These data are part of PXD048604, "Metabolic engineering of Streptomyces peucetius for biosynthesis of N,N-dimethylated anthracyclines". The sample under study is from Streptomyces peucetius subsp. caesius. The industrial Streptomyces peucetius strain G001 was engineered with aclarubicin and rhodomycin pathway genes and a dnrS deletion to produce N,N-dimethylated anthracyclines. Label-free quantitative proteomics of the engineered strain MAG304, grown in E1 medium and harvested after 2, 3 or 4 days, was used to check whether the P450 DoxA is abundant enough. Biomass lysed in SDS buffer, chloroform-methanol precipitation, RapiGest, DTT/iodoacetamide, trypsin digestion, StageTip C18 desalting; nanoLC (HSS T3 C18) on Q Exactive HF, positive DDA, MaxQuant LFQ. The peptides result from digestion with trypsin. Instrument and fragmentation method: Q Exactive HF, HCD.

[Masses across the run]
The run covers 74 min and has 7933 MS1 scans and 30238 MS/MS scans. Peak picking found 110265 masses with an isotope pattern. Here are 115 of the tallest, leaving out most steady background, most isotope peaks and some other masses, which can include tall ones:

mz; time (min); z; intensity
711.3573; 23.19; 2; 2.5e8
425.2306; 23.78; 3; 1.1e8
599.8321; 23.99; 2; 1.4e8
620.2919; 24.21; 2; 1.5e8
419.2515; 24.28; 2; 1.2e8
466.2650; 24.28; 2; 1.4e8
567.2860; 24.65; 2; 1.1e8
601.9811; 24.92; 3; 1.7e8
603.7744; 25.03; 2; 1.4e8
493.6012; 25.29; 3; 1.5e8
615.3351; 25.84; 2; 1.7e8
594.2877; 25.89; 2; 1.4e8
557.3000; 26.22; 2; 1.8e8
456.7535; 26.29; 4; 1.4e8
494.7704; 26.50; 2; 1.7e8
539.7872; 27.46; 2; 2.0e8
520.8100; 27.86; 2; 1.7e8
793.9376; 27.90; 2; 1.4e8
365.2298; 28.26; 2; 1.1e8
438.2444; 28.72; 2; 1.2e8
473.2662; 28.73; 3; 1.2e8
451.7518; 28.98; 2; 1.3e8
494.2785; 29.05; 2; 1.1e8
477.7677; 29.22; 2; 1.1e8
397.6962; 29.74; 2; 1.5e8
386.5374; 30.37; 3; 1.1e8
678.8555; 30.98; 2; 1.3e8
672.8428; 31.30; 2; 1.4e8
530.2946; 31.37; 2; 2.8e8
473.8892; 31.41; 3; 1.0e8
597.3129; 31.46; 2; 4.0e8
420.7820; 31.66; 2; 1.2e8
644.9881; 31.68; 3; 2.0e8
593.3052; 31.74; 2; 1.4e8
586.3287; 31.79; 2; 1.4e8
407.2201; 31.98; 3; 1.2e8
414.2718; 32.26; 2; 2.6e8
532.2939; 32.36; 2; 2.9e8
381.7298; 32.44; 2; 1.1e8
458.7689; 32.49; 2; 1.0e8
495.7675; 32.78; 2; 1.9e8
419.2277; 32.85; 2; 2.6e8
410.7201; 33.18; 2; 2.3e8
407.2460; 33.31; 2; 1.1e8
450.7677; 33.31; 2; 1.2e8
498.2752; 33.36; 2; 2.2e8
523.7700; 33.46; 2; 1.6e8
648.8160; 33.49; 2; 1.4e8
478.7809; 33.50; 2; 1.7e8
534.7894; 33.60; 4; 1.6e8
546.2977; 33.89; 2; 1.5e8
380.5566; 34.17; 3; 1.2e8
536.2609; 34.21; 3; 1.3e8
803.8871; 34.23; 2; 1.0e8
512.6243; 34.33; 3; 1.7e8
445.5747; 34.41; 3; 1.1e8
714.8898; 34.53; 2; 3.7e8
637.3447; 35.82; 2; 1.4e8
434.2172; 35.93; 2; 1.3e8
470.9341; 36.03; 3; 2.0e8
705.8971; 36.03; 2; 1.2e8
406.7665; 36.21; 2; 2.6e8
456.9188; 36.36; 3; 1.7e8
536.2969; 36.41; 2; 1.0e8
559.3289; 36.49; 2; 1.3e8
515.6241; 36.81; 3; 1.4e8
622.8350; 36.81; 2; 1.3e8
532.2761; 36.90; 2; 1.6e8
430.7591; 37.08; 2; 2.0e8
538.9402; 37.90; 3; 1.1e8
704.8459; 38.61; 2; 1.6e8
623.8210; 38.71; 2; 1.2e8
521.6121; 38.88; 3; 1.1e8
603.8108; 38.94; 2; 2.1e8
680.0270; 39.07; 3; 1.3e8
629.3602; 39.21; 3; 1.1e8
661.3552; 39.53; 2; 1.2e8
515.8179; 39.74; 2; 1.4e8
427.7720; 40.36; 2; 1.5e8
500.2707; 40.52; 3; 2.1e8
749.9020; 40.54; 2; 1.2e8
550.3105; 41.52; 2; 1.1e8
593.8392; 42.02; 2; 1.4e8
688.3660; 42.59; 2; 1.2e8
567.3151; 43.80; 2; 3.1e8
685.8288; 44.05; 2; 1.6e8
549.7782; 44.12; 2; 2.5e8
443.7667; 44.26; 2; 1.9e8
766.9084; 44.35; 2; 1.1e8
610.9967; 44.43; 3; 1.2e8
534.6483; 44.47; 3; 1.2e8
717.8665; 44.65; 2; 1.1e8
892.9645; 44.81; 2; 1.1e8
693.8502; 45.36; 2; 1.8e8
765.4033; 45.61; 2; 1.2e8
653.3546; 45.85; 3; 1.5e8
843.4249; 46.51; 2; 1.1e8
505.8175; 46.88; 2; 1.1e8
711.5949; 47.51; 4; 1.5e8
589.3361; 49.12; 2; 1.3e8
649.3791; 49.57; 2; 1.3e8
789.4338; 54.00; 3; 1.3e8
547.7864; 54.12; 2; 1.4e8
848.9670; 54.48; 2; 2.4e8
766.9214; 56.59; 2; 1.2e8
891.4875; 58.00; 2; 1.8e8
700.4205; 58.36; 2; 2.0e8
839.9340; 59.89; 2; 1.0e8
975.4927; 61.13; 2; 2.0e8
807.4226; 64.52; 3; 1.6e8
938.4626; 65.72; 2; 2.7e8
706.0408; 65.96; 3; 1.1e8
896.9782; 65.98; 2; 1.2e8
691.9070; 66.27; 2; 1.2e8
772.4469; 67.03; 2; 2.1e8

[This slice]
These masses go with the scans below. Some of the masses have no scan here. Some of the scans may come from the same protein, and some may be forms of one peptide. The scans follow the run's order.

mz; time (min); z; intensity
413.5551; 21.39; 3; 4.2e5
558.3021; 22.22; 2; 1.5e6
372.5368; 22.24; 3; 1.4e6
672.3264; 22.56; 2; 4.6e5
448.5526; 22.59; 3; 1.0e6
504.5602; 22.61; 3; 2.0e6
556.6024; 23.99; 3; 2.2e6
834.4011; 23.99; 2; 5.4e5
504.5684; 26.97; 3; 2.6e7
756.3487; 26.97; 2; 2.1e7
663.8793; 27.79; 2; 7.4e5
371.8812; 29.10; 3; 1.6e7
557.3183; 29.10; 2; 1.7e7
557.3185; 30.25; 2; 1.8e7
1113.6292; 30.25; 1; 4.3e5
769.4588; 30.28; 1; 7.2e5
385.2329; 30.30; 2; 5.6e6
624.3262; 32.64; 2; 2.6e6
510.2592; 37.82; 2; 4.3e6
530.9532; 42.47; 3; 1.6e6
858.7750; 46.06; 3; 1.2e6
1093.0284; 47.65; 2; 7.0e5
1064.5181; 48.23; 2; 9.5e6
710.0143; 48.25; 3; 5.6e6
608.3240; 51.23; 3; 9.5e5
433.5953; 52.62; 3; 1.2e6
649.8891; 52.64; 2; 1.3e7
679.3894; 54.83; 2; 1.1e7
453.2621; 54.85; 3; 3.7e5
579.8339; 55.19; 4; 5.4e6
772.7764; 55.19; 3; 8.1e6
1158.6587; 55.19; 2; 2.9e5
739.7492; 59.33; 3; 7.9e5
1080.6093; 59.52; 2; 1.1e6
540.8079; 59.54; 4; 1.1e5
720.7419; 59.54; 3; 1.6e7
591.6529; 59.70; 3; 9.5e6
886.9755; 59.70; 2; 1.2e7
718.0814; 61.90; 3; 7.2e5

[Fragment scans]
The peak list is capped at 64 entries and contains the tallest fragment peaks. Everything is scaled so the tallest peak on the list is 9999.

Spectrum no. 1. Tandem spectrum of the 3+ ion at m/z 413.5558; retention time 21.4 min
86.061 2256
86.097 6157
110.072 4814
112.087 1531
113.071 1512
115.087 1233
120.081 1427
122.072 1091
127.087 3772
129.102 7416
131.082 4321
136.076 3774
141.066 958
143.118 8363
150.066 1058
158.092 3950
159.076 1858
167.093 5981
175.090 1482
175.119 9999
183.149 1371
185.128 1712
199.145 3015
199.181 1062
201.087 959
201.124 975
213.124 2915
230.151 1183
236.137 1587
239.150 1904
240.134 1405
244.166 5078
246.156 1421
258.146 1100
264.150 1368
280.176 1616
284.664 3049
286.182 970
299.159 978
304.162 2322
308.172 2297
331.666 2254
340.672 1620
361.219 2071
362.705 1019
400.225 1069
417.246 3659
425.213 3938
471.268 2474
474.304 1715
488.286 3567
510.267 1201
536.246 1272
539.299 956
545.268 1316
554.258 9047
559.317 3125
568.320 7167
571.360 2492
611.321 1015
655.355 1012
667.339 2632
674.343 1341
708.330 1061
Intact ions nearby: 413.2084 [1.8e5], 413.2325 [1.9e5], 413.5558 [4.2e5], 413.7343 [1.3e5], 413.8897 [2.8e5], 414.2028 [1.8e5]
Annotation: y1 +R (175.119) | y2 +E (304.162) | y3 +L (417.246) | y4 +A (488.286) | y5 +A (559.317) | y6 +D (674.343) | b2 +H(+57.02)L (308.172) | b5 2+ +EKD (340.672) | y1-NH3 (158.092) | b5-H2O 2+ (331.666) | a1 (167.093) | a2 (280.176) | imm(L/I) (86.097) | imm(H) (110.072) | imm(R-NH3) (112.087)
Best match: H(+57.02)LEKDAALER (0.40); or (+57.02)-HLEKDAALER (0.25); or none of these (0.35)
Source protein: ATP-dependent Clp protease ATP-binding subunit (OGH68_20580, A0ABY6ICN5), if the peptide is right

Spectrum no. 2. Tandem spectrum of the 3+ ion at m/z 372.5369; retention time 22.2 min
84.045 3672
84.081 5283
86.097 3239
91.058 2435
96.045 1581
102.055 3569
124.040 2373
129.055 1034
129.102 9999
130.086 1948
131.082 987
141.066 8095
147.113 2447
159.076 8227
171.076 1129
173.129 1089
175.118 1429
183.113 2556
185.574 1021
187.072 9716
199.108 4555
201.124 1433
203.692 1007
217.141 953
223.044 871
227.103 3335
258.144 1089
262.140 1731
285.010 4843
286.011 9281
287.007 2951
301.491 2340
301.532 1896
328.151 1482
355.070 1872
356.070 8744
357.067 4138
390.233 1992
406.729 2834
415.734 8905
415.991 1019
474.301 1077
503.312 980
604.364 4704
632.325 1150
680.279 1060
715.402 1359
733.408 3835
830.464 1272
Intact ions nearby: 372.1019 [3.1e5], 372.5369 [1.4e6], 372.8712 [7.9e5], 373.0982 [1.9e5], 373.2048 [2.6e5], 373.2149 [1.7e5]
Annotation: y1 +K (147.113) | y2 +D (262.140) | y3 +K (390.233) | y4 +L (503.312) | y5 +T (604.364) | y6 +E (733.408) | y7 +P (830.464) | y7 2+ (415.734) | b2 +GE (187.072) | y1-H2O (129.102) | y1-NH3 (130.086) | y6-H2O (715.402) | y7-H2O 2+ (406.729) | a2 (159.076) | a3 (258.144) | int. PET (328.151) | imm(E-H2O) (84.045) | imm(K-NH3) (84.081) | imm(L/I) (86.097) | imm(E) (102.055)
Best match: GEVPETLKDK (0.99)
Source protein: ATP-dependent Clp protease ATP-binding subunit (OGH68_20580, A0ABY6ICN5)

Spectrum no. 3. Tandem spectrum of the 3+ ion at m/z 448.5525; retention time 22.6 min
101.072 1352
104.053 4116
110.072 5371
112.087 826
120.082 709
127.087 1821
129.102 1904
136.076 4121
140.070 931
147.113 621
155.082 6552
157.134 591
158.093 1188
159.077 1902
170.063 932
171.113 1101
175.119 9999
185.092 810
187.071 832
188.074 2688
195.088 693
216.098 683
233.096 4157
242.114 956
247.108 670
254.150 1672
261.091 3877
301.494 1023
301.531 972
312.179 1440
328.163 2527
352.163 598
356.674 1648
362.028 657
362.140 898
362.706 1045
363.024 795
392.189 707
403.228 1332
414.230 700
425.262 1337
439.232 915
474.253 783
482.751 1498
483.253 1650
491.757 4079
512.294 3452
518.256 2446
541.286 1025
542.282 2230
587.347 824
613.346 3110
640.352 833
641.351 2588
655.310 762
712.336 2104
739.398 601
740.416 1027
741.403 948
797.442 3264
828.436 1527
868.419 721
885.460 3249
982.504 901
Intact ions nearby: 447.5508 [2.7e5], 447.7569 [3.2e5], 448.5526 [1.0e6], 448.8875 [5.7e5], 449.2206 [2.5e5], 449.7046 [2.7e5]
Annotation: y1 +R (175.119) | y2 +H (312.179) | y3 +L (425.262) | y4 +S (512.294) | y5 +T (613.346) | y6 +Q (741.403) | y7 +S (828.436) | y8 +G (885.460) | y9 +P (982.504) | y9 2+ (491.757) | y10 2+ +T (542.282) | b2 +ME (261.091) | b3 +T (362.140) | y1-NH3 (158.093) | y8-NH3 (868.419) | y9-H2O 2+ (482.751) | a2 (233.096) | int. PG-CO (127.087) | int. PG (155.082) | int. SQ (216.098) | int. PGS (242.114) | int. TSLH (439.232) | imm(Q) (101.072) | imm(M) (104.053) | imm(H) (110.072) | imm(R-NH3) (112.087) | y9-H2O 2+ iso1 (483.253)
Best match: METPGSQTSLHR (0.99)
Source protein: ROK family transcriptional regulator (OGH68_29055, A0ABY6IDM1)

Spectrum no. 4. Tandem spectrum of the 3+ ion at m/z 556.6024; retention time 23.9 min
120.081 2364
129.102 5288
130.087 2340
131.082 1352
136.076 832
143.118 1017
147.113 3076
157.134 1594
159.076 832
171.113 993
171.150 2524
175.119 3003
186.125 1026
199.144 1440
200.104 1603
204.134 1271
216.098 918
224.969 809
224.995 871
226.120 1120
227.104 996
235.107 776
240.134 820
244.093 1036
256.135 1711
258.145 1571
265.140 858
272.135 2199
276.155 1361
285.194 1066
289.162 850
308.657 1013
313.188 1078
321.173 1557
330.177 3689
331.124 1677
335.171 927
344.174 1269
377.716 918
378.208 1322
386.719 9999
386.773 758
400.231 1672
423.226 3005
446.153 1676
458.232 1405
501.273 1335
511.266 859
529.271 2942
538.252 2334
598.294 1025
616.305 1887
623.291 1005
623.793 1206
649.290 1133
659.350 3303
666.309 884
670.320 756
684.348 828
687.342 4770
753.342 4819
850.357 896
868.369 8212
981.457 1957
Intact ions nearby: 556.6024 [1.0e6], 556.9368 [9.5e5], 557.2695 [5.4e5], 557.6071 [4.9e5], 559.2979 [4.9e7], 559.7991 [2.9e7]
Annotation: y1 +K (147.113) | y2 +E (276.155) | y3 +F (423.226) | y4 +D (538.252) | y5 +Q (666.309) | y6 +S (753.342) | y7 +D (868.369) | y8 +I (981.457) | b2 +RD (272.135) | b3 +K (400.231) | b4 +E (529.271) | b4 2+ (265.140) | b5 +S (616.305) | b5 2+ (308.657) | b6 +A (687.342) | b6 2+ (344.174) | b8 2+ +ID (458.232) | b11 2+ +SQD (623.291) | y1-H2O (129.102) | y1-NH3 (130.087) | y2-H2O (258.145) | y5-NH3 (649.290) | y7-H2O (850.357) | b4-H2O (511.266) | b4-H2O 2+ (256.135) | b5-H2O (598.294) | b6-NH3 (670.320) | b6-H2O 2+ (335.171) | a6 (659.350) | int. SA-CO (131.082) | int. SA (159.076) | int. SQ (216.098) | int. QD (244.093) | int. DSQ (331.124) | int. DSQD (446.153) | imm(F) (120.081) | b11 2+ iso1 (623.793)
Best match: RDKESAIDSQDFEK (0.99)
Source protein: ATP-dependent Clp protease ATP-binding subunit (OGH68_20580, A0ABY6ICN5)

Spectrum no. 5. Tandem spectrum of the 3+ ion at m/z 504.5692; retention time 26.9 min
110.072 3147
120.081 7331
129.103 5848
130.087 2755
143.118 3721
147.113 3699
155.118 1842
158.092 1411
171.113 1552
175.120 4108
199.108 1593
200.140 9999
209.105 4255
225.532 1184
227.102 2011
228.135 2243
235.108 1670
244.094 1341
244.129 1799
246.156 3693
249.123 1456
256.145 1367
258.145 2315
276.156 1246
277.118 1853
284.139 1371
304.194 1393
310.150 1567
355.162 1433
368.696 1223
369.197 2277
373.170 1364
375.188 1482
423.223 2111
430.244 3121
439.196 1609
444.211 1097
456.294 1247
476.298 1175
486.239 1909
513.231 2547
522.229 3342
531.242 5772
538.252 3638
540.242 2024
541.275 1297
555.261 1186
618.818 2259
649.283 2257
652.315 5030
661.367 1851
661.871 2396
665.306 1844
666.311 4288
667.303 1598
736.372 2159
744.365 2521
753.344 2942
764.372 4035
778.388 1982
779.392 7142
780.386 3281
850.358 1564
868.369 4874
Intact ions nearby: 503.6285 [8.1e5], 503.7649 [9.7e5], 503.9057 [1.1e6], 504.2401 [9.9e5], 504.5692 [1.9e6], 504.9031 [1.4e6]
Against scan 4, this peptide measures about 156.10 Da lighter. The peaks in common include that scan's y1, y2, y3, y4, y5, y6 and y7. Shifted by that mass: that scan's b3 to 244.129 (b2 here), b4 to 373.170 (b3 here), b6 to 531.242 (b5 here).
Annotation: y1 +K (147.113) | y2 +E (276.156) | y3 +F (423.223) | y4 +D (538.252) | y5 +Q (666.311) | y6 +S (753.344) | y7 +D (868.369) | b2 +DK (244.129) | b3 +E (373.170) | b5 +SA (531.242) | y1-H2O (129.103) | y1-NH3 (130.087) | y2-H2O (258.145) | y5-NH3 (649.283) | y7-H2O (850.358) | b2-NH3 (227.102) | b3-H2O (355.162) | b5-H2O (513.231) | int. IDSQ (444.211) | imm(F) (120.081)
Best match: DKESAIDSQDFEK (0.99)
Source protein: ATP-dependent Clp protease ATP-binding subunit (OGH68_20580, A0ABY6ICN5)

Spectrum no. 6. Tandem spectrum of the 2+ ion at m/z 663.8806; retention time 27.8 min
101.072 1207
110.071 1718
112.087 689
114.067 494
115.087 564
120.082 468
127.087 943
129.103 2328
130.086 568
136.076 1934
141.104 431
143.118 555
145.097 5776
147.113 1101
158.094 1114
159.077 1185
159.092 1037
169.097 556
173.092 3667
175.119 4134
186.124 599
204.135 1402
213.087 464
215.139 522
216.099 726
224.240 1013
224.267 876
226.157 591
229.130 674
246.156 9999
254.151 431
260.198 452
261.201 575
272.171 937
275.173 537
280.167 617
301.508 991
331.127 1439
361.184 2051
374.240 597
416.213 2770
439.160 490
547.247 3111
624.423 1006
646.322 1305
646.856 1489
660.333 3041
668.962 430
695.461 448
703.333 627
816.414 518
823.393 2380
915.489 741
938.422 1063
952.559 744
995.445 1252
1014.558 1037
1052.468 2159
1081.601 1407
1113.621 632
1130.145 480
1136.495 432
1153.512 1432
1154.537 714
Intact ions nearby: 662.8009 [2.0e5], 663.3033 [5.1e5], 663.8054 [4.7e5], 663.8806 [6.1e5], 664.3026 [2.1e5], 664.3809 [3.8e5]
Annotation: y1 +R (175.119) | y2 +A (246.156) | y6 (703.333) | y7 +L (816.414) | y8 +V (915.489) | y9 +V (1014.558) | y10 +V (1113.621) | b5 (624.423) | b6 +A (695.461) | b8 +QE (952.559) | b9 +E (1081.601) | y1-NH3 (158.094) | y2-NH3 (229.130) | imm(Q) (101.072) | imm(R-NH3) (112.087)
Best match: (+57.02)-RVVVLAQEEAR (0.85); or none of these (0.15)
Source protein: ATP-dependent Clp protease ATP-binding subunit (OGH68_20580, A0ABY6ICN5)

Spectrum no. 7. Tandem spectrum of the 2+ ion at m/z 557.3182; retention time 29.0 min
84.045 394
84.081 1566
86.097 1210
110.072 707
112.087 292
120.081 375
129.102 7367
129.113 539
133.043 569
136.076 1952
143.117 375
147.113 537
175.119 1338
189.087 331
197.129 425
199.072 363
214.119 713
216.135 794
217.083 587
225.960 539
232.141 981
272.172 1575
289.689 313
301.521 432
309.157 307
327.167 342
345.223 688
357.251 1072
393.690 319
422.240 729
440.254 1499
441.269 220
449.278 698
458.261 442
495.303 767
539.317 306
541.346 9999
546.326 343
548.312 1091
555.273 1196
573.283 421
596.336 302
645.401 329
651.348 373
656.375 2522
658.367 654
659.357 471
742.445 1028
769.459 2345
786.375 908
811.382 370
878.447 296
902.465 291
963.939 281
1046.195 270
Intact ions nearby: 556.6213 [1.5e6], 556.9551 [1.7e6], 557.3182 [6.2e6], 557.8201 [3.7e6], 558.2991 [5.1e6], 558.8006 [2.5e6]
Annotation: y1 +R (175.119) | y2 +G (232.141) | y3 +I (345.223) | y5 +PV (541.346) | y6 +D (656.375) | y7 +L (769.459) | y8 2+ +K (449.278) | b2 +ES (217.083) | b4 +KL (458.261) | b5 +D (573.283) | b2-H2O (199.072) | b3-H2O (327.167) | b4-H2O (440.254) | b5-H2O (555.273) | a2 (189.087) | p-H2O 2+ (548.312) | int. PV (197.129) | int. SK (216.135) | imm(E-H2O) (84.045) | imm(K-NH3) (84.081) | imm(L/I) (86.097) | imm(R-NH3) (112.087) | imm(R) (129.113)
Best match: ESKLDPVIGR (0.99)
Source protein: ATP-dependent Clp protease ATP-binding subunit (OGH68_20580, A0ABY6ICN5)

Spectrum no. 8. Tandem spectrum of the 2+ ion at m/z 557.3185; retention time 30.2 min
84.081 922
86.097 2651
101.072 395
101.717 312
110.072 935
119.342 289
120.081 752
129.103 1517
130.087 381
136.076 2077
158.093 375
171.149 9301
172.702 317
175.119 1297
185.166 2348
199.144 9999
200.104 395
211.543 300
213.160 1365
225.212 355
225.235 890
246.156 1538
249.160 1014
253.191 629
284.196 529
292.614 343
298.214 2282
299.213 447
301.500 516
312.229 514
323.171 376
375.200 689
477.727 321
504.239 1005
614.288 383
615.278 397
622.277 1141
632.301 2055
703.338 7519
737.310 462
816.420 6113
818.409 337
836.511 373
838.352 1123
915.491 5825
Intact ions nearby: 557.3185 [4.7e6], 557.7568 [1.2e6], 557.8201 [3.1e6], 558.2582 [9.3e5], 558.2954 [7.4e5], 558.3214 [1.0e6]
Relative to scan 6, the neutral mass is about 213.12 Da lighter. The peaks in common include scan 6's y1, y2, y6, y7 and y8.
Annotation: y1 +R (175.119) | y2 +A (246.156) | y3 +E (375.200) | y4 +E (504.239) | y5 +Q (632.301) | y6 +A (703.338) | y7 +L (816.420) | y8 +V (915.491) | b2 +VV (199.144) | b3 +V (298.214) | y1-NH3 (158.093) | y5-H2O (614.288) | y5-NH3 (615.278) | a2 (171.149) | int. VL-CO (185.166) | int. AQ (200.104) | int. VL (213.160) | int. VLA (284.196) | int. VVL (312.229) | imm(L/I) (86.097) | imm(Q) (101.072)
Best match: VVVLAQEEAR (0.99)
Source protein: ATP-dependent Clp protease ATP-binding subunit (OGH68_20580, A0ABY6ICN5)

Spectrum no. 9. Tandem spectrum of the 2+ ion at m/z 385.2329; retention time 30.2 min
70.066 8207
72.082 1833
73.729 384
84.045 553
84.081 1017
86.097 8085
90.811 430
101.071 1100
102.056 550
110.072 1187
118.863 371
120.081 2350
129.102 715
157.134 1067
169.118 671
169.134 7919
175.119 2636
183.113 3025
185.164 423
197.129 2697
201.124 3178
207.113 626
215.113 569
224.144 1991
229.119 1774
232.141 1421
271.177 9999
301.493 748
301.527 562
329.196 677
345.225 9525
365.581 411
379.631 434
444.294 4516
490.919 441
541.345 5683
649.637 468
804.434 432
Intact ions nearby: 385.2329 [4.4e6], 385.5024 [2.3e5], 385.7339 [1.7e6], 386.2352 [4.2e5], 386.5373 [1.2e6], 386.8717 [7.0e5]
Compared with scan 7, this peptide measures about 344.17 Da lighter. Recurring here: that scan's y1, y2, y3 and y5. Moved by the same mass: scan 7's b5 to 229.119 (b2 here).
Annotation: y1 +R (175.119) | y2 +G (232.141) | y3 +I (345.225) | y4 +V (444.294) | y5 +P (541.345) | y5 2+ (271.177) | b2 +LD (229.119) | y2-NH3 (215.113) | a2 (201.124) | int. PV-CO (169.134) | int. PV (197.129) | imm(P) (70.066) | imm(V) (72.082) | imm(L/I) (86.097)
Best match: LDPVIGR (0.99)
Source protein: ATP-dependent Clp protease ATP-binding subunit (OGH68_20580, A0ABY6ICN5)

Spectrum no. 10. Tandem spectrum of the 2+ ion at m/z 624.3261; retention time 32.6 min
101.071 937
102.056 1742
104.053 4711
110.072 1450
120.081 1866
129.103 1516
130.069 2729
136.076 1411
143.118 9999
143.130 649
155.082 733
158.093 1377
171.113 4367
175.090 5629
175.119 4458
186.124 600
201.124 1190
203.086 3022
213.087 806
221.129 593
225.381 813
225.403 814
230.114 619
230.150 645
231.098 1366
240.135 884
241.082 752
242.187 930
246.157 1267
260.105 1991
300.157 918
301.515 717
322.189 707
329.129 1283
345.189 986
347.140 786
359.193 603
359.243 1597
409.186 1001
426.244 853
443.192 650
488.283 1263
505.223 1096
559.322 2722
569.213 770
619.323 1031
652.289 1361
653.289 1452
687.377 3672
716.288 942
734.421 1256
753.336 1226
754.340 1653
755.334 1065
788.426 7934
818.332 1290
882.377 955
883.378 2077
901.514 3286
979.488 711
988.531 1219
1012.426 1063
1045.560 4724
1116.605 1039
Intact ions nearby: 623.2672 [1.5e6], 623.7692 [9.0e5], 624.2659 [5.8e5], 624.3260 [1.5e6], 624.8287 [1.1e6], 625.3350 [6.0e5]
Annotation: y1 +R (175.119) | y2 +A (246.157) | y3 +I (359.243) | y4 +E (488.283) | y5 +A (559.322) | y6 +Q (687.377) | y7 +T (788.426) | y8 +L (901.514) | y9 +S (988.531) | y10 +G (1045.560) | y11 +A (1116.605) | b2 +MA (203.086) | b3 +G (260.105) | b4 +S (347.140) | y1-NH3 (158.093) | b4-H2O (329.129) | a2 (175.090) | int. SL (201.124) | int. TQ (230.114) | int. GSLT (359.193) | imm(Q) (101.071) | imm(E) (102.056) | imm(M) (104.053)
Best match: MAGSLTQAEIAR (0.99)
Source protein: ROK family transcriptional regulator (OGH68_29055, A0ABY6IDM1)

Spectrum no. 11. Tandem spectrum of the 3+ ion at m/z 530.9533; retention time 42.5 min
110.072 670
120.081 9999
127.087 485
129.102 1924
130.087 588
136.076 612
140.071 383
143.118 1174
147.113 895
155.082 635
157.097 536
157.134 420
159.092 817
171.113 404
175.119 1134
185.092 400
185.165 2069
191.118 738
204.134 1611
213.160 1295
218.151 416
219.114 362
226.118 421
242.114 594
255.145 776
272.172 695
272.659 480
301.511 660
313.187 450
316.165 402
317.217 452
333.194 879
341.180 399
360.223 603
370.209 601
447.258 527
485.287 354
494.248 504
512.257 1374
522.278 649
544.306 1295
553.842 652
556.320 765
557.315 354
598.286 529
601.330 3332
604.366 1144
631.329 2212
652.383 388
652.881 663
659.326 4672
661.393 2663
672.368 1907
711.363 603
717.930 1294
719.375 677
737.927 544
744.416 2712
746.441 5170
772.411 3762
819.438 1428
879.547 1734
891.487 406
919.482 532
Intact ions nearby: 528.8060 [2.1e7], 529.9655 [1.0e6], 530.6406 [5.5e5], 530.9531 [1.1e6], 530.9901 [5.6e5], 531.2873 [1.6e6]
Annotation: y1 +K (147.113) | y2 +G (204.134) | y4 +GV (360.223) | y5 +S (447.258) | y6 +P (544.306) | y6 2+ (272.659) | y7 +G (601.330) | y8 +A (672.368) | y9 +F (819.438) | b5 (512.257) | b6 +F (659.326) | b7 +I (772.411) | b8 +F (919.482) | y1-H2O (129.102) | y1-NH3 (130.087) | b5-H2O (494.248) | a6 (631.329) | a7 (744.416) | a8 (891.487) | int. PG-CO (127.087) | int. PG (155.082) | int. GV (157.097) | int. PS (185.092) | int. FA-CO (191.118) | int. FA (219.114) | int. AGP (226.118) | int. GPS (242.114) | int. PSGV (341.180) | imm(F) (120.081)
Best match: (+57.02)-RPGGSFIFAGPSGVGK (0.65); or none of these (0.35)
Source protein: ATP-dependent Clp protease ATP-binding subunit (OGH68_20580, A0ABY6ICN5), if the peptide is right

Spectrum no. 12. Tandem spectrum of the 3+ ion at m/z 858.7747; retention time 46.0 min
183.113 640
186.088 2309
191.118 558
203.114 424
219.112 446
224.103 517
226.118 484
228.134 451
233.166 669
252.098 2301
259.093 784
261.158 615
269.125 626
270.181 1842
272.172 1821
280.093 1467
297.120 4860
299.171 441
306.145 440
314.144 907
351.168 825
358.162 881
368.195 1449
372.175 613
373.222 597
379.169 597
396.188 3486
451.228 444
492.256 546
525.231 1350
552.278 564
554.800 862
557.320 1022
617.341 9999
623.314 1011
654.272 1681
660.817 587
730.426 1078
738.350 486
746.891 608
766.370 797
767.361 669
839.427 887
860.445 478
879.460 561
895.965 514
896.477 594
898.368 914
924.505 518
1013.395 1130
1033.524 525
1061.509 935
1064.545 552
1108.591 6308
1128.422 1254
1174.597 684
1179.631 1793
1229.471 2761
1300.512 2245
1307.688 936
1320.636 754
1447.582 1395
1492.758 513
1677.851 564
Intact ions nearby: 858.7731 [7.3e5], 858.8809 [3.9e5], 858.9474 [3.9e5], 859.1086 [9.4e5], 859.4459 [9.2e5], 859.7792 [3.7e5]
Annotation: y2 +PR (272.172) | y3 +T (373.222) | y5 +PF (617.341) | y6 +I (730.426) | y8 +GH (924.505) | y10 +PS (1108.591) | y10 2+ (554.800) | y11 +A (1179.631) | y12 +Q (1307.688) | y14 +GQ (1492.758) | y14 2+ (746.891) | y16 +GQ (1677.851) | y16 2+ (839.427) | y17 2+ +I (895.965) | b1 +(+57.02)-Q (186.088) | b2 +Q (314.144) | b2-NH3 (297.120) | b3-NH3 (396.188) | b4-NH3 (525.231) | b5-NH3 (654.272) | b6-H2O (766.370) | b6-NH3 (767.361) | b7-H2O (879.460) | b9-H2O (1064.545) | int. QV (228.134) | int. EE (259.093) | int. IGQ (299.171) | int. VEE (358.162) | int. EEI (372.175) | int. PSGHI (492.256)
Best match: (+57.02)-QQVEEIIGQGQQAPSGHIPFTPR (0.35); or none of these (0.65)
Source protein: ATP-dependent Clp protease ATP-binding subunit (OGH68_20580, A0ABY6ICN5), if the peptide is right

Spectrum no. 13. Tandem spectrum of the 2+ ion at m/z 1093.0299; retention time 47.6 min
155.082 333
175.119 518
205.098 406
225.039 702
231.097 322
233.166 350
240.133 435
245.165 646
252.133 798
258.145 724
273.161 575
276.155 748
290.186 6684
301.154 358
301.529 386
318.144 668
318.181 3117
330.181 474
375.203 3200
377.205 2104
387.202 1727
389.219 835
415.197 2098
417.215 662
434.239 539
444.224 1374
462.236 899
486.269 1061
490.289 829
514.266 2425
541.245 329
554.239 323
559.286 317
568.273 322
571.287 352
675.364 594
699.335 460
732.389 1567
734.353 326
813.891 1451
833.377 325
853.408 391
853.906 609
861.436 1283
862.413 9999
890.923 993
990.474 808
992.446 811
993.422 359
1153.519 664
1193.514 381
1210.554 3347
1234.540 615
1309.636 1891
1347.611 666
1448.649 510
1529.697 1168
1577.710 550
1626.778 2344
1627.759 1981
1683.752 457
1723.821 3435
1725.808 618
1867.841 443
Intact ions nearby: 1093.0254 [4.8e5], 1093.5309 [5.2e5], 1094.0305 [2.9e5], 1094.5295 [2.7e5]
Annotation: y2 +EK (276.155) | y3 +T (377.205) | y4 +L (490.289) | y6 +GQ (675.364) | y7 +G (732.389) | y8 +E (861.436) | y9 +E (990.474) | y10 +Y (1153.519) | y11 +G (1210.554) | y12 +V (1309.636) | y14 +GY (1529.697) | y15 +P (1626.778) | y15 2+ (813.891) | y16 +P (1723.821) | y16 2+ (862.413) | y18 +GS (1867.841) | b2 +(+57.02)-LF (318.181) | b3 +G (375.203) | b4 +S (462.236) | b5 +P (559.286) | y2-H2O (258.145) | y10-H2O 2+ (568.273) | y11-NH3 (1193.514) | y16-H2O 2+ (853.408) | y16-NH3 2+ (853.906) | b4-H2O (444.224) | a2 (290.186) | a4 (434.239) | int. PG (155.082) | int. FG (205.098) | int. TE (231.097) | int. PPG (252.133) | int. PGY (318.144) | int. PPGY (415.197) | int. PGYV (417.215) | int. PPGYV (514.266) | int. PPGYVG (571.287)
Best match: (+57.02)-LFGSPPGYVGYEEGGQLTEK (0.65); or none of these (0.35)
Source protein: ATP-dependent Clp protease ATP-binding subunit (OGH68_20580, A0ABY6ICN5), if the peptide is right

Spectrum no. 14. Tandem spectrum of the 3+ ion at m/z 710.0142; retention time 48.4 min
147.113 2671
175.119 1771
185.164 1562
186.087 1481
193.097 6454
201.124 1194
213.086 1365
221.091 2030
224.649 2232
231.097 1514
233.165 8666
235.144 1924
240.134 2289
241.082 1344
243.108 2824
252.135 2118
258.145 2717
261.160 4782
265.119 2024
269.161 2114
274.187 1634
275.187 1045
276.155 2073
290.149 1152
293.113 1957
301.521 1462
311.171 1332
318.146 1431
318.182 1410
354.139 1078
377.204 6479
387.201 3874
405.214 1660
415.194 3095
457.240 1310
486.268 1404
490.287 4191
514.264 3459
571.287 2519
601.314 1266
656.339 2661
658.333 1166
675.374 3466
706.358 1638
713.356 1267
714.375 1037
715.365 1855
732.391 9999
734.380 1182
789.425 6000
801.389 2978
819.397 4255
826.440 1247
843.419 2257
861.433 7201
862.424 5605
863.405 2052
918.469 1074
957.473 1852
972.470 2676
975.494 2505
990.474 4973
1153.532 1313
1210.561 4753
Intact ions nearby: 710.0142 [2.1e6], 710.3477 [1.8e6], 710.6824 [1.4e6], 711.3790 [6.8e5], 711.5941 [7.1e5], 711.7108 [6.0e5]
Annotation: y1 +K (147.113) | y2 +E (276.155) | y3 +T (377.204) | y4 +L (490.287) | y6 +GQ (675.374) | y7 +G (732.391) | y8 +E (861.433) | y9 +E (990.474) | y10 +Y (1153.532) | y11 +G (1210.561) | b2 +LF (261.160) | b3 +G (318.182) | b4 +S (405.214) | b7 +PPG (656.339) | b8 +Y (819.397) | b9 +V (918.469) | b10 +G (975.494) | y2-H2O (258.145) | y5-NH3 (601.314) | y7-H2O (714.375) | y7-NH3 (715.365) | y8-H2O (843.419) | y9-H2O (972.470) | b4-H2O (387.201) | b8-H2O (801.389) | a2 (233.165) | int. GQ (186.087) | int. GY-CO (193.097) | int. TE-H2O (213.086) | int. GY (221.091) | int. TE (231.097) | int. GGQ (243.108) | int. PPG (252.135) | int. YE-CO (265.119) | int. YE (293.113) | int. PGY (318.146) | int. PPGYV (514.264) | int. PPGYVG (571.287)
Best match: LFGSPPGYVGYEEGGQLTEK (0.99)
Source protein: ATP-dependent Clp protease ATP-binding subunit (OGH68_20580, A0ABY6ICN5)

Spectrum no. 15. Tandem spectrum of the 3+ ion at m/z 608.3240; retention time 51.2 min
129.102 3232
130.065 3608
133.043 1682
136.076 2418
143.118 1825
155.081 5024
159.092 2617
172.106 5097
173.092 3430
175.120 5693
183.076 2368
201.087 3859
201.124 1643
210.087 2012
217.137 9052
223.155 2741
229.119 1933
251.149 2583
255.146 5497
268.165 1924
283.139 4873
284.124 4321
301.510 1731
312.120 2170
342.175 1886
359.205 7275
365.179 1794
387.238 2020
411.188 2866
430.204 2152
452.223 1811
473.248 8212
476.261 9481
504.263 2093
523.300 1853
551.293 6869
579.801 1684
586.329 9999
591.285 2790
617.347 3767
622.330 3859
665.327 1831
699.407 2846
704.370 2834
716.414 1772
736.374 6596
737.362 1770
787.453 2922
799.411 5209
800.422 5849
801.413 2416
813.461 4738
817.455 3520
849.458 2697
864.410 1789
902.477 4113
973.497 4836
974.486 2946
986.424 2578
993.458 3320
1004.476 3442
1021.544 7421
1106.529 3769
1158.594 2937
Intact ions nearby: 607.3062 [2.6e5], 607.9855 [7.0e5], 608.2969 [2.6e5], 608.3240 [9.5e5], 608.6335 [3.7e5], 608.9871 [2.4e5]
Annotation: y1 +R (175.120) | y3 +PS (359.205) | y4 +N (473.248) | y5 +L (586.329) | y6 +L (699.407) | y7 +N (813.461) | y8 +C(+57.02) (973.497) | b2 +HI (251.149) | b5 +GSG (452.223) | b6 +V (551.293) | b7 +A (622.330) | b8 +N (736.374) | b9 +L (849.458) | y3-NH3 (342.175) | a2 (223.155) | a6 (523.300) | imm(C(cam)) (133.043)
Best match: HIGSGVANLC(+57.02)NLLNPSR as its M+1 isotope (0.90)
Source protein: ROK family transcriptional regulator (OGH68_29055, A0ABY6IDM1)

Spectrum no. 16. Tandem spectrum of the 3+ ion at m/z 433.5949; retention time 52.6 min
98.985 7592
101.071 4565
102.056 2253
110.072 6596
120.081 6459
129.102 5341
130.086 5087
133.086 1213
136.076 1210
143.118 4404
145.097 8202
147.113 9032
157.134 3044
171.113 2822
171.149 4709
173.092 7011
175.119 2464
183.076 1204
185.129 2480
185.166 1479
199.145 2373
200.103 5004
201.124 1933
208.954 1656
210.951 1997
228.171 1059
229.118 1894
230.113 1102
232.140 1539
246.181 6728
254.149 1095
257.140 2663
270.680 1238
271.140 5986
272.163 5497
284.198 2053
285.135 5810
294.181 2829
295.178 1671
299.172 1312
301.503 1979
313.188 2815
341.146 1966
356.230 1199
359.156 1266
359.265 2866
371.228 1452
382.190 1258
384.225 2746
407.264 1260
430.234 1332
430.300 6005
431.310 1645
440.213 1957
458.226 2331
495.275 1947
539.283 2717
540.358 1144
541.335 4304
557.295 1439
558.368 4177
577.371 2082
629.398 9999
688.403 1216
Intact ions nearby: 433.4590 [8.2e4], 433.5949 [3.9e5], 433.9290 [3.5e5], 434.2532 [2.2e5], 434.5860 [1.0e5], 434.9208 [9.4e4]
Annotation: y1 +K (147.113) | y2 +V (246.181) | y3 +I (359.265) | y4 +A (430.300) | y5 +Q (558.368) | y6 +A (629.398) | b2 +TA (173.092) | b3 +V (272.163) | b4 +V (371.228) | b6 +EG (557.295) | y1-H2O (129.102) | y1-NH3 (130.086) | y2-H2O (228.171) | y5-NH3 (541.335) | b3-H2O (254.149) | b6-H2O (539.283) | a2 (145.097) | int. AQA (271.140) | int. AIV (284.198) | int. LAQ (313.188) | int. LAQA (384.225) | imm(Q) (101.071) | imm(E) (102.056)
Best match: TAVVEGLAQAIVK (0.99)
Source protein: ATP-dependent Clp protease ATP-binding subunit (OGH68_20580, A0ABY6ICN5)
Likely also present: HFPLTQGILFK (3+, m/z 434.25): b2 (285.135) | y2 (294.181) | b3 (382.190) | y3 (407.264) | b4 (495.275) | y5 (577.371)

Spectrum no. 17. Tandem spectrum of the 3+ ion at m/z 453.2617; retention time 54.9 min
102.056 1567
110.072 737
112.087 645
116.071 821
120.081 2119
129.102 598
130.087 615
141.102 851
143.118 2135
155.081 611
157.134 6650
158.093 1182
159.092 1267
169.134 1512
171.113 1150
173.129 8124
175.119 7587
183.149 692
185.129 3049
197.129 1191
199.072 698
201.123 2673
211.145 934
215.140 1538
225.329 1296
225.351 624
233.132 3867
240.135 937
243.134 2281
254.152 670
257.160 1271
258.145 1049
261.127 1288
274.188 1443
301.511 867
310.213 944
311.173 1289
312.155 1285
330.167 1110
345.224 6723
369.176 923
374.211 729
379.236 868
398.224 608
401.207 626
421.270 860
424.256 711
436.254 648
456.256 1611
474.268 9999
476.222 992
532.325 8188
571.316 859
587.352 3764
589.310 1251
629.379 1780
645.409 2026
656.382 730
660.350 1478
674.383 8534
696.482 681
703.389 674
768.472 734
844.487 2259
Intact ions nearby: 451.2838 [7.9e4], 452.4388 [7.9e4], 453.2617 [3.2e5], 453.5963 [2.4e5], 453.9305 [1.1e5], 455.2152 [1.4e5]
Annotation: y1 +R (175.119) | y2 +V (274.188) | y3 +A (345.224) | y4 +E (474.268) | y5 +L (587.352) | y6 +S (674.383) | y8 +GI (844.487) | b2 +AL (185.129) | b4 +ES (401.207) | b6 +LG (571.316) | y1-NH3 (158.093) | y2-NH3 (257.160) | y4-H2O (456.256) | y6-H2O (656.382) | a2 (157.134) | int. LG-CO (143.118) | int. LG (171.113) | int. SL-CO (173.129) | int. SL (201.123) | int. LE-CO (215.140) | int. SLG-H2O (240.135) | int. LE (243.134) | int. SLG (258.145) | int. LES-H2O (312.155) | int. LES (330.167) | imm(E) (102.056) | imm(R-NH3) (112.087)
Best match: ALESLGISLEAVR (0.99)
Source protein: ATP-dependent Clp protease ATP-binding subunit (OGH68_20580, A0ABY6ICN5)

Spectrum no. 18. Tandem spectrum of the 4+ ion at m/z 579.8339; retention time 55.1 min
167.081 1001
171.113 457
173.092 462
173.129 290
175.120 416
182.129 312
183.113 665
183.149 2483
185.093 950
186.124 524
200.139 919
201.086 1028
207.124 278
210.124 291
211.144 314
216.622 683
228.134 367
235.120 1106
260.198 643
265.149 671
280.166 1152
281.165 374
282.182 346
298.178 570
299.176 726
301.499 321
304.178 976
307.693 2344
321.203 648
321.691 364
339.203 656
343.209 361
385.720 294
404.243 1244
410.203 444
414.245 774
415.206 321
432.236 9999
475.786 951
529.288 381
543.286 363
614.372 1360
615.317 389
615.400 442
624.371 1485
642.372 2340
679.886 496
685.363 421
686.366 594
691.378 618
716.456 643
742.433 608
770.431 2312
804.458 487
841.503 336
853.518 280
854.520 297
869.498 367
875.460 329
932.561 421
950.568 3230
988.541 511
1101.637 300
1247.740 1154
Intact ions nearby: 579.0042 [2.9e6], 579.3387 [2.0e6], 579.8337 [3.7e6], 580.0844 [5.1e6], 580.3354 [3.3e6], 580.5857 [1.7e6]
Annotation: y2 +LK (260.198) | y6 (716.456) | y7 +H (853.518) | y8 +P (950.568) | y8 2+ (475.786) | y11 +PSL (1247.740) | y11 2+ (624.371) | b2 +RF (304.178) | b3 +Q (432.236) | b3 2+ (216.622) | b4 +P (529.288) | b4 2+ (265.149) | b5 +I (642.372) | b5 2+ (321.691) | b6 +Q (770.431) | b6 2+ (385.720) | b7 +V (869.498) | y8-H2O (932.561) | y12-H2O 2+ (679.886) | b3-NH3 (415.206) | a3 (404.243) | a6 (742.433) | a7 (841.503) | int. PS-H2O (167.081) | int. VA (171.113) | int. AE-CO (173.092) | int. PI-CO (183.149) | int. PS (185.093) | int. QV-CO (200.139) | int. AE (201.086) | int. PH-CO (207.124) | int. PI (211.144) | int. QV (228.134) | int. PH (235.120) | int. PSL-H2O (280.166) | int. PSL (298.178) | int. QPI (339.203) | int. PHTIEI (691.378) | y7 iso1 (854.520)
Best match: RFQPIQVAEPSLPHTIEILK (0.99)
Source protein: ATP-dependent Clp protease ATP-binding subunit (OGH68_20580, A0ABY6ICN5)

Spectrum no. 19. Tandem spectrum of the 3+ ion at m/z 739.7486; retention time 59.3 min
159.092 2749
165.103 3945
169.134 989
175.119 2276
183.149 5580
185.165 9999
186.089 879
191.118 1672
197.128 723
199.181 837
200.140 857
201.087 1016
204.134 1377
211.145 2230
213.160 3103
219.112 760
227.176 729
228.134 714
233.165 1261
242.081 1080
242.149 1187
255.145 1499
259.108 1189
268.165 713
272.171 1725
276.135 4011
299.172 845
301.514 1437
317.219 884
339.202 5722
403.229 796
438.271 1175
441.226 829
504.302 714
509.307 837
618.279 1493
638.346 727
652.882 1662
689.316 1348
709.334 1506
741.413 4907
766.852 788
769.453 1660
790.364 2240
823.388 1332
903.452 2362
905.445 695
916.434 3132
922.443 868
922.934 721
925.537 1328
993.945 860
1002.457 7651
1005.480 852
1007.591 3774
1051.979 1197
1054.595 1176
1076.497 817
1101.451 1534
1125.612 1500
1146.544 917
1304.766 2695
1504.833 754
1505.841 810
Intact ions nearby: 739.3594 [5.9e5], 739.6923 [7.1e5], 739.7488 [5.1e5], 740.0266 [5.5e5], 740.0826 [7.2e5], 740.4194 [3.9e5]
Annotation: none made
Best match: no peptide assigned

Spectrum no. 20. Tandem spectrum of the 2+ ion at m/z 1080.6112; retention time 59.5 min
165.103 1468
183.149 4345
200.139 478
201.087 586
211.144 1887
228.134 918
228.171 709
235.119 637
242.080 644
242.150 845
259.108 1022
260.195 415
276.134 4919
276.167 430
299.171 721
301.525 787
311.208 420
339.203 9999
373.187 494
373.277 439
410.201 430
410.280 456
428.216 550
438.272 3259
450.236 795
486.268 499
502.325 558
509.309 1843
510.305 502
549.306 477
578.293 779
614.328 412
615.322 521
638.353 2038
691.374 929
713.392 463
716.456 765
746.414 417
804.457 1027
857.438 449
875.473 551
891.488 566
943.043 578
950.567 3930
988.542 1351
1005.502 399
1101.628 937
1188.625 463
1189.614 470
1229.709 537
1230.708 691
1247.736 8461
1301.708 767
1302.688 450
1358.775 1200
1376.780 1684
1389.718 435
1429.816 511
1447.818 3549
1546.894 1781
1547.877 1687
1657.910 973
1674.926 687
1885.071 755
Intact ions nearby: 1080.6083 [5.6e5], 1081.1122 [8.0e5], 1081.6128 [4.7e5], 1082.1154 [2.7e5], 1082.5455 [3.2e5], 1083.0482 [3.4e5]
Relative to scan 18, this peptide measures about 156.10 Da lighter. Shared peaks include scan 18's y2, y6, y8 and y11. Moved by the same mass: scan 18's b3 to 276.134 (b2 here), b4 to 373.187 (b3 here), b5 to 486.268 (b4 here), b6 to 614.328 (b5 here), b7 to 713.392 (b6 here).
Annotation: y2 +LK (260.195) | y3 +I (373.277) | y4 +E (502.325) | y6 +TI (716.456) | y8 +PH (950.567) | y11 +PSL (1247.736) | y12 +E (1376.780) | y13 +A (1447.818) | y14 +V (1546.894) | y15 +Q (1674.926) | y17 +PI (1885.071) | y17 2+ (943.043) | b2 +FQ (276.134) | b3 +P (373.187) | b4 +I (486.268) | b5 +Q (614.328) | b6 +V (713.392) | y11-H2O (1229.709) | y11-NH3 (1230.708) | y12-H2O (1358.775) | y13-H2O (1429.816) | y15-NH3 (1657.910) | b2-NH3 (259.108) | int. PI-CO (183.149) | int. QV-CO (200.139) | int. AE (201.087) | int. PI (211.144) | int. QV (228.134) | int. PH (235.119) | int. IQ (242.150) | int. QVA (299.171) | int. QPI (339.203) | int. QVAE (428.216) | int. PIQV (438.272) | int. PIQVA (509.309) | int. PHTIE (578.293) | int. PIQVAE (638.353) | int. PHTIEI (691.374)
Best match: FQPIQVAEPSLPHTIEILK (0.99)
Source protein: ATP-dependent Clp protease ATP-binding subunit (OGH68_20580, A0ABY6ICN5)

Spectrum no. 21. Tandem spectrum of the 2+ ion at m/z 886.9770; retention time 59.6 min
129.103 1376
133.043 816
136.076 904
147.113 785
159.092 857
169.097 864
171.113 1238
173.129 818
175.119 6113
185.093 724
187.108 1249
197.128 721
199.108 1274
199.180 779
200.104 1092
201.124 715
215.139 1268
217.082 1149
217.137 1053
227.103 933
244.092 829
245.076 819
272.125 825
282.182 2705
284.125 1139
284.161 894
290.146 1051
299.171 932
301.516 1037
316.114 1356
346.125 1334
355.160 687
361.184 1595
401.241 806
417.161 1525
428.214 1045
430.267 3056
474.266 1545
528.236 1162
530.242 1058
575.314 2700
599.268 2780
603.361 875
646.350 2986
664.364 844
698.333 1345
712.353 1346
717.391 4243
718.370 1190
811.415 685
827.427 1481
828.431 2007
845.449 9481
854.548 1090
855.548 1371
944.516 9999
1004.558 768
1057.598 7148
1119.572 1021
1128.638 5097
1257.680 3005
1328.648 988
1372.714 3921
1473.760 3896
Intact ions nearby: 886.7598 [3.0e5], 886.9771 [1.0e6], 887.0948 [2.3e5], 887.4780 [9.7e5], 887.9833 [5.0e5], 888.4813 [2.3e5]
Annotation: y1 +R (175.119) | y2 +D (290.146) | y3 +A (361.184) | y4 +L (474.266) | y5 +T (575.314) | y6 +A (646.350) | y7 +A (717.391) | y8 +Q (845.449) | y9 +V (944.516) | y10 +L (1057.598) | y11 +A (1128.638) | y12 +E (1257.680) | y13 +D (1372.714) | y14 +T (1473.760) | b2 +VS (187.108) | b4 +IT (401.241) | b2-H2O (169.097) | b3-H2O (282.182) | b7-H2O (698.333) | b8-H2O (811.415) | int. SI-CO (173.129) | int. IT-H2O (197.128) | int. QA (200.104) | int. SI (201.124) | int. IT (215.139) | int. TD (217.082) | int. DE (245.076) | int. VQA (299.171) | int. DEA (316.114) | int. TDE (346.125) | int. TDEA (417.161)
Best match: VSITDEALVQAATLADR (0.99)
Source protein: ATP-dependent Clp protease ATP-binding subunit (OGH68_20580, A0ABY6ICN5)
Likely also present: MLNEIDGVVC(+57.02)PTPEGAFYAYPSVK (3+, m/z 886.43): y1 (147.113) | y4 (430.267) | y6 (664.364) | y7 (827.427) | y12 (1328.648)

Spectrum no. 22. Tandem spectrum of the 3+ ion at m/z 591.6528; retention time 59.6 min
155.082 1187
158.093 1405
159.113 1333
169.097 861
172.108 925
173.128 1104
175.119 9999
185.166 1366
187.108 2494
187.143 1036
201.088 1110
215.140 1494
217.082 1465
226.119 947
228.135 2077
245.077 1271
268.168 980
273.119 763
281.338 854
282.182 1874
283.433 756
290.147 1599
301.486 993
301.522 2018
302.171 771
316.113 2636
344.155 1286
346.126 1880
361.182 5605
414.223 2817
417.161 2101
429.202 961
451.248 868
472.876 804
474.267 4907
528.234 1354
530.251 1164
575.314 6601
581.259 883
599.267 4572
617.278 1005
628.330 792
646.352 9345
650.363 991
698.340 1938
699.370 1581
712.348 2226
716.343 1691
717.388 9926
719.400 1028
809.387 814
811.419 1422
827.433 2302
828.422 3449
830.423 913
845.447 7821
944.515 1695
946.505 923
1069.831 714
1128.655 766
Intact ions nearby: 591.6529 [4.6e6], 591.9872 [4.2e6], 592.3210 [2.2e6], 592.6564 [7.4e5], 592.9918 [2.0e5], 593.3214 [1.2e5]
Same neutral mass as scan 21, at another charge and at about the same time. Shared peaks include scan 21's y2, y3, y4, y5, y6, y7, y8 and y9.
Annotation: y1 +R (175.119) | y2 +D (290.147) | y3 +A (361.182) | y4 +L (474.267) | y5 +T (575.314) | y6 +A (646.352) | y7 +A (717.388) | y8 +Q (845.447) | y9 +V (944.515) | b2 +VS (187.108) | b7 (716.343) | y1-NH3 (158.093) | y2-NH3 (273.119) | y3-NH3 (344.155) | y8-H2O (827.433) | y8-NH3 (828.422) | y8-H2O 2+ (414.223) | b2-H2O (169.097) | b3-H2O (282.182) | b7-H2O (698.340) | b8-H2O (811.419) | a2 (159.113) | int. IT-CO (187.143) | int. EA (201.088) | int. IT (215.140) | int. TD (217.082) | int. VQ (228.135) | int. DE (245.077) | int. SIT (302.171) | int. DEA (316.113) | int. TDE (346.126) | int. TDEA (417.161)
Best match: VSITDEALVQAATLADR (0.99)
Source protein: ATP-dependent Clp protease ATP-binding subunit (OGH68_20580, A0ABY6ICN5)

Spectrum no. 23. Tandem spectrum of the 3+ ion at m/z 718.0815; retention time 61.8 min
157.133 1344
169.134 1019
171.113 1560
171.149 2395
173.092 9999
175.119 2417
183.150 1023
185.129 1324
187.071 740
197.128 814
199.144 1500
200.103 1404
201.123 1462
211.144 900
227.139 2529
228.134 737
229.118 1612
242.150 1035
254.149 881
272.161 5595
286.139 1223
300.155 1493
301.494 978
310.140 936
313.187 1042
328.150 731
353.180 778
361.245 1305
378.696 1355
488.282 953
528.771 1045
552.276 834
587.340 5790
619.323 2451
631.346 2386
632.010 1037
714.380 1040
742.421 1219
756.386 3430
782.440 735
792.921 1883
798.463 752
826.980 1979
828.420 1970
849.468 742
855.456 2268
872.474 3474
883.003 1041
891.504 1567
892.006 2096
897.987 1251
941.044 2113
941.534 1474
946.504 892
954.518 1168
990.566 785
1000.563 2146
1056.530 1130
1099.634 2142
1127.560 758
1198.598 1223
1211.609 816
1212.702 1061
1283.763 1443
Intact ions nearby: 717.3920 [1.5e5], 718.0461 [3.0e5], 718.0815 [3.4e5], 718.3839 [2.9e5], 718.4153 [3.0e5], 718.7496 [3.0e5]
Against scan 16, the neutral mass is about 853.46 Da heavier. The peaks in common include scan 16's b2 and b3. Shifted by that mass: that scan's y1 to 1000.563 (y9 here), y2 to 1099.634 (y10 here), y3 to 1212.702 (y11 here), y4 to 1283.763 (y12 here).
Annotation: y3 +TLK (361.245) | y5 +PE (587.340) | y8 +GEV (872.474) | y9 +K (1000.563) | y10 +V (1099.634) | y11 +I (1212.702) | y12 +A (1283.763) | y15 2+ +LAQ (798.463) | y16 2+ +G (826.980) | y17 2+ +E (891.504) | y18 2+ +V (941.044) | y19 2+ +V (990.566) | b2 +TA (173.092) | b3 +V (272.161) | y8-NH3 (855.456) | y17-NH3 2+ (883.003) | b3-H2O (254.149) | int. LA-CO (157.133) | int. VP-CO (169.134) | int. AV (171.113) | int. VV-CO (171.149) | int. LA (185.129) | int. EG (187.071) | int. VP (197.128) | int. VV (199.144) | int. AQ (200.103) | int. VE-CO (201.123) | int. VE (229.118) | int. GLA (242.150) | int. VEG (286.139) | int. EGL (300.155) | int. PET-H2O (310.140) | int. LAQ (313.187) | int. PET (328.150) | y17 2+ iso1 (892.006)
Best match: TAVVEGLAQAIVKGEVPETLK (0.99)
Source protein: ATP-dependent Clp protease ATP-binding subunit (OGH68_20580, A0ABY6ICN5)

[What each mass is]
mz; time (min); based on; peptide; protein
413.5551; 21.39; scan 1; H(+57.02)LEKDAALER (only a guess); ATP-dependent Clp protease ATP-binding subunit (A0ABY6ICN5), if the peptide is right
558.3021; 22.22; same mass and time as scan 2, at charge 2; GEVPETLKDK; ATP-dependent Clp protease ATP-binding subunit (A0ABY6ICN5)
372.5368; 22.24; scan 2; GEVPETLKDK; ATP-dependent Clp protease ATP-binding subunit (A0ABY6ICN5)
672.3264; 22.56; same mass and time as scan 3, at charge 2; METPGSQTSLHR; ROK family transcriptional regulator (A0ABY6IDM1)
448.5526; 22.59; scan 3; METPGSQTSLHR; ROK family transcriptional regulator (A0ABY6IDM1)
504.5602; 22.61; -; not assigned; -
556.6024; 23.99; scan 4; RDKESAIDSQDFEK; ATP-dependent Clp protease ATP-binding subunit (A0ABY6ICN5)
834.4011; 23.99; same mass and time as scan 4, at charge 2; RDKESAIDSQDFEK; ATP-dependent Clp protease ATP-binding subunit (A0ABY6ICN5)
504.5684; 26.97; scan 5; DKESAIDSQDFEK; ATP-dependent Clp protease ATP-binding subunit (A0ABY6ICN5)
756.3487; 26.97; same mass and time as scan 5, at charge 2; DKESAIDSQDFEK; ATP-dependent Clp protease ATP-binding subunit (A0ABY6ICN5)
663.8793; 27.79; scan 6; (+57.02)-RVVVLAQEEAR; ATP-dependent Clp protease ATP-binding subunit (A0ABY6ICN5)
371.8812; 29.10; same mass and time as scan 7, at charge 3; ESKLDPVIGR; ATP-dependent Clp protease ATP-binding subunit (A0ABY6ICN5)
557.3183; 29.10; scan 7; ESKLDPVIGR; ATP-dependent Clp protease ATP-binding subunit (A0ABY6ICN5)
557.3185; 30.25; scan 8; VVVLAQEEAR; ATP-dependent Clp protease ATP-binding subunit (A0ABY6ICN5)
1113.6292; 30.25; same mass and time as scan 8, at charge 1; VVVLAQEEAR; ATP-dependent Clp protease ATP-binding subunit (A0ABY6ICN5)
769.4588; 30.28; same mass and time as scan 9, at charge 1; LDPVIGR; ATP-dependent Clp protease ATP-binding subunit (A0ABY6ICN5)
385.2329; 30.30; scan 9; LDPVIGR; ATP-dependent Clp protease ATP-binding subunit (A0ABY6ICN5)
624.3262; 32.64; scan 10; MAGSLTQAEIAR; ROK family transcriptional regulator (A0ABY6IDM1)
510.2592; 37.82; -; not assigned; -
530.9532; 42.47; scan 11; (+57.02)-RPGGSFIFAGPSGVGK (uncertain); ATP-dependent Clp protease ATP-binding subunit (A0ABY6ICN5), if the peptide is right
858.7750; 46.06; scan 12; (+57.02)-QQVEEIIGQGQQAPSGHIPFTPR (only a guess); ATP-dependent Clp protease ATP-binding subunit (A0ABY6ICN5), if the peptide is right
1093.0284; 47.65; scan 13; (+57.02)-LFGSPPGYVGYEEGGQLTEK (uncertain); ATP-dependent Clp protease ATP-binding subunit (A0ABY6ICN5), if the peptide is right
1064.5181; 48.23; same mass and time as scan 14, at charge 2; LFGSPPGYVGYEEGGQLTEK; ATP-dependent Clp protease ATP-binding subunit (A0ABY6ICN5)
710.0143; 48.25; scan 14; LFGSPPGYVGYEEGGQLTEK; ATP-dependent Clp protease ATP-binding subunit (A0ABY6ICN5)
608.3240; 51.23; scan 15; HIGSGVANLC(+57.02)NLLNPSR as its M+1 isotope; ROK family transcriptional regulator (A0ABY6IDM1)
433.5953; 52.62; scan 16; TAVVEGLAQAIVK; ATP-dependent Clp protease ATP-binding subunit (A0ABY6ICN5)
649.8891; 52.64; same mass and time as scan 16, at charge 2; TAVVEGLAQAIVK; ATP-dependent Clp protease ATP-binding subunit (A0ABY6ICN5)
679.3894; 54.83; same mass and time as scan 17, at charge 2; ALESLGISLEAVR; ATP-dependent Clp protease ATP-binding subunit (A0ABY6ICN5)
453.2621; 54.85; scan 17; ALESLGISLEAVR; ATP-dependent Clp protease ATP-binding subunit (A0ABY6ICN5)
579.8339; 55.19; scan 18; RFQPIQVAEPSLPHTIEILK; ATP-dependent Clp protease ATP-binding subunit (A0ABY6ICN5)
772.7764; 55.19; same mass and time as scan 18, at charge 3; RFQPIQVAEPSLPHTIEILK; ATP-dependent Clp protease ATP-binding subunit (A0ABY6ICN5)
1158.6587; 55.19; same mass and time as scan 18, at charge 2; RFQPIQVAEPSLPHTIEILK; ATP-dependent Clp protease ATP-binding subunit (A0ABY6ICN5)
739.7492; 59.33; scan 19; not assigned; -
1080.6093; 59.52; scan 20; FQPIQVAEPSLPHTIEILK; ATP-dependent Clp protease ATP-binding subunit (A0ABY6ICN5)
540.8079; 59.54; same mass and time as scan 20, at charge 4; FQPIQVAEPSLPHTIEILK; ATP-dependent Clp protease ATP-binding subunit (A0ABY6ICN5)
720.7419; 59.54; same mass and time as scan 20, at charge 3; FQPIQVAEPSLPHTIEILK; ATP-dependent Clp protease ATP-binding subunit (A0ABY6ICN5)
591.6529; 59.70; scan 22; VSITDEALVQAATLADR; ATP-dependent Clp protease ATP-binding subunit (A0ABY6ICN5)
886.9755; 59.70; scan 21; VSITDEALVQAATLADR; ATP-dependent Clp protease ATP-binding subunit (A0ABY6ICN5)
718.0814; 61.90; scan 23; TAVVEGLAQAIVKGEVPETLK; ATP-dependent Clp protease ATP-binding subunit (A0ABY6ICN5)

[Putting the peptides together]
- Scans 2, 4, 5, 6, 7, 8, 9, 14, 16, 17, 18, 20, 21, 22 and 23: 14 peptides of ATP-dependent Clp protease ATP-binding subunit (OGH68_20580, A0ABY6ICN5). These scans cover residues 11-21, 48-60, 180-189, 219-241, 337-356, 368-384, 429-442 and 590-609 of its 841 residues. Scans 1, 11, 12 and 13 may belong here too.
- Scans 3, 10 and 15: 3 peptides of ROK family transcriptional regulator (OGH68_29055, A0ABY6IDM1). These scans cover residues 1-12, 24-35 and 307-323 of its 402 residues.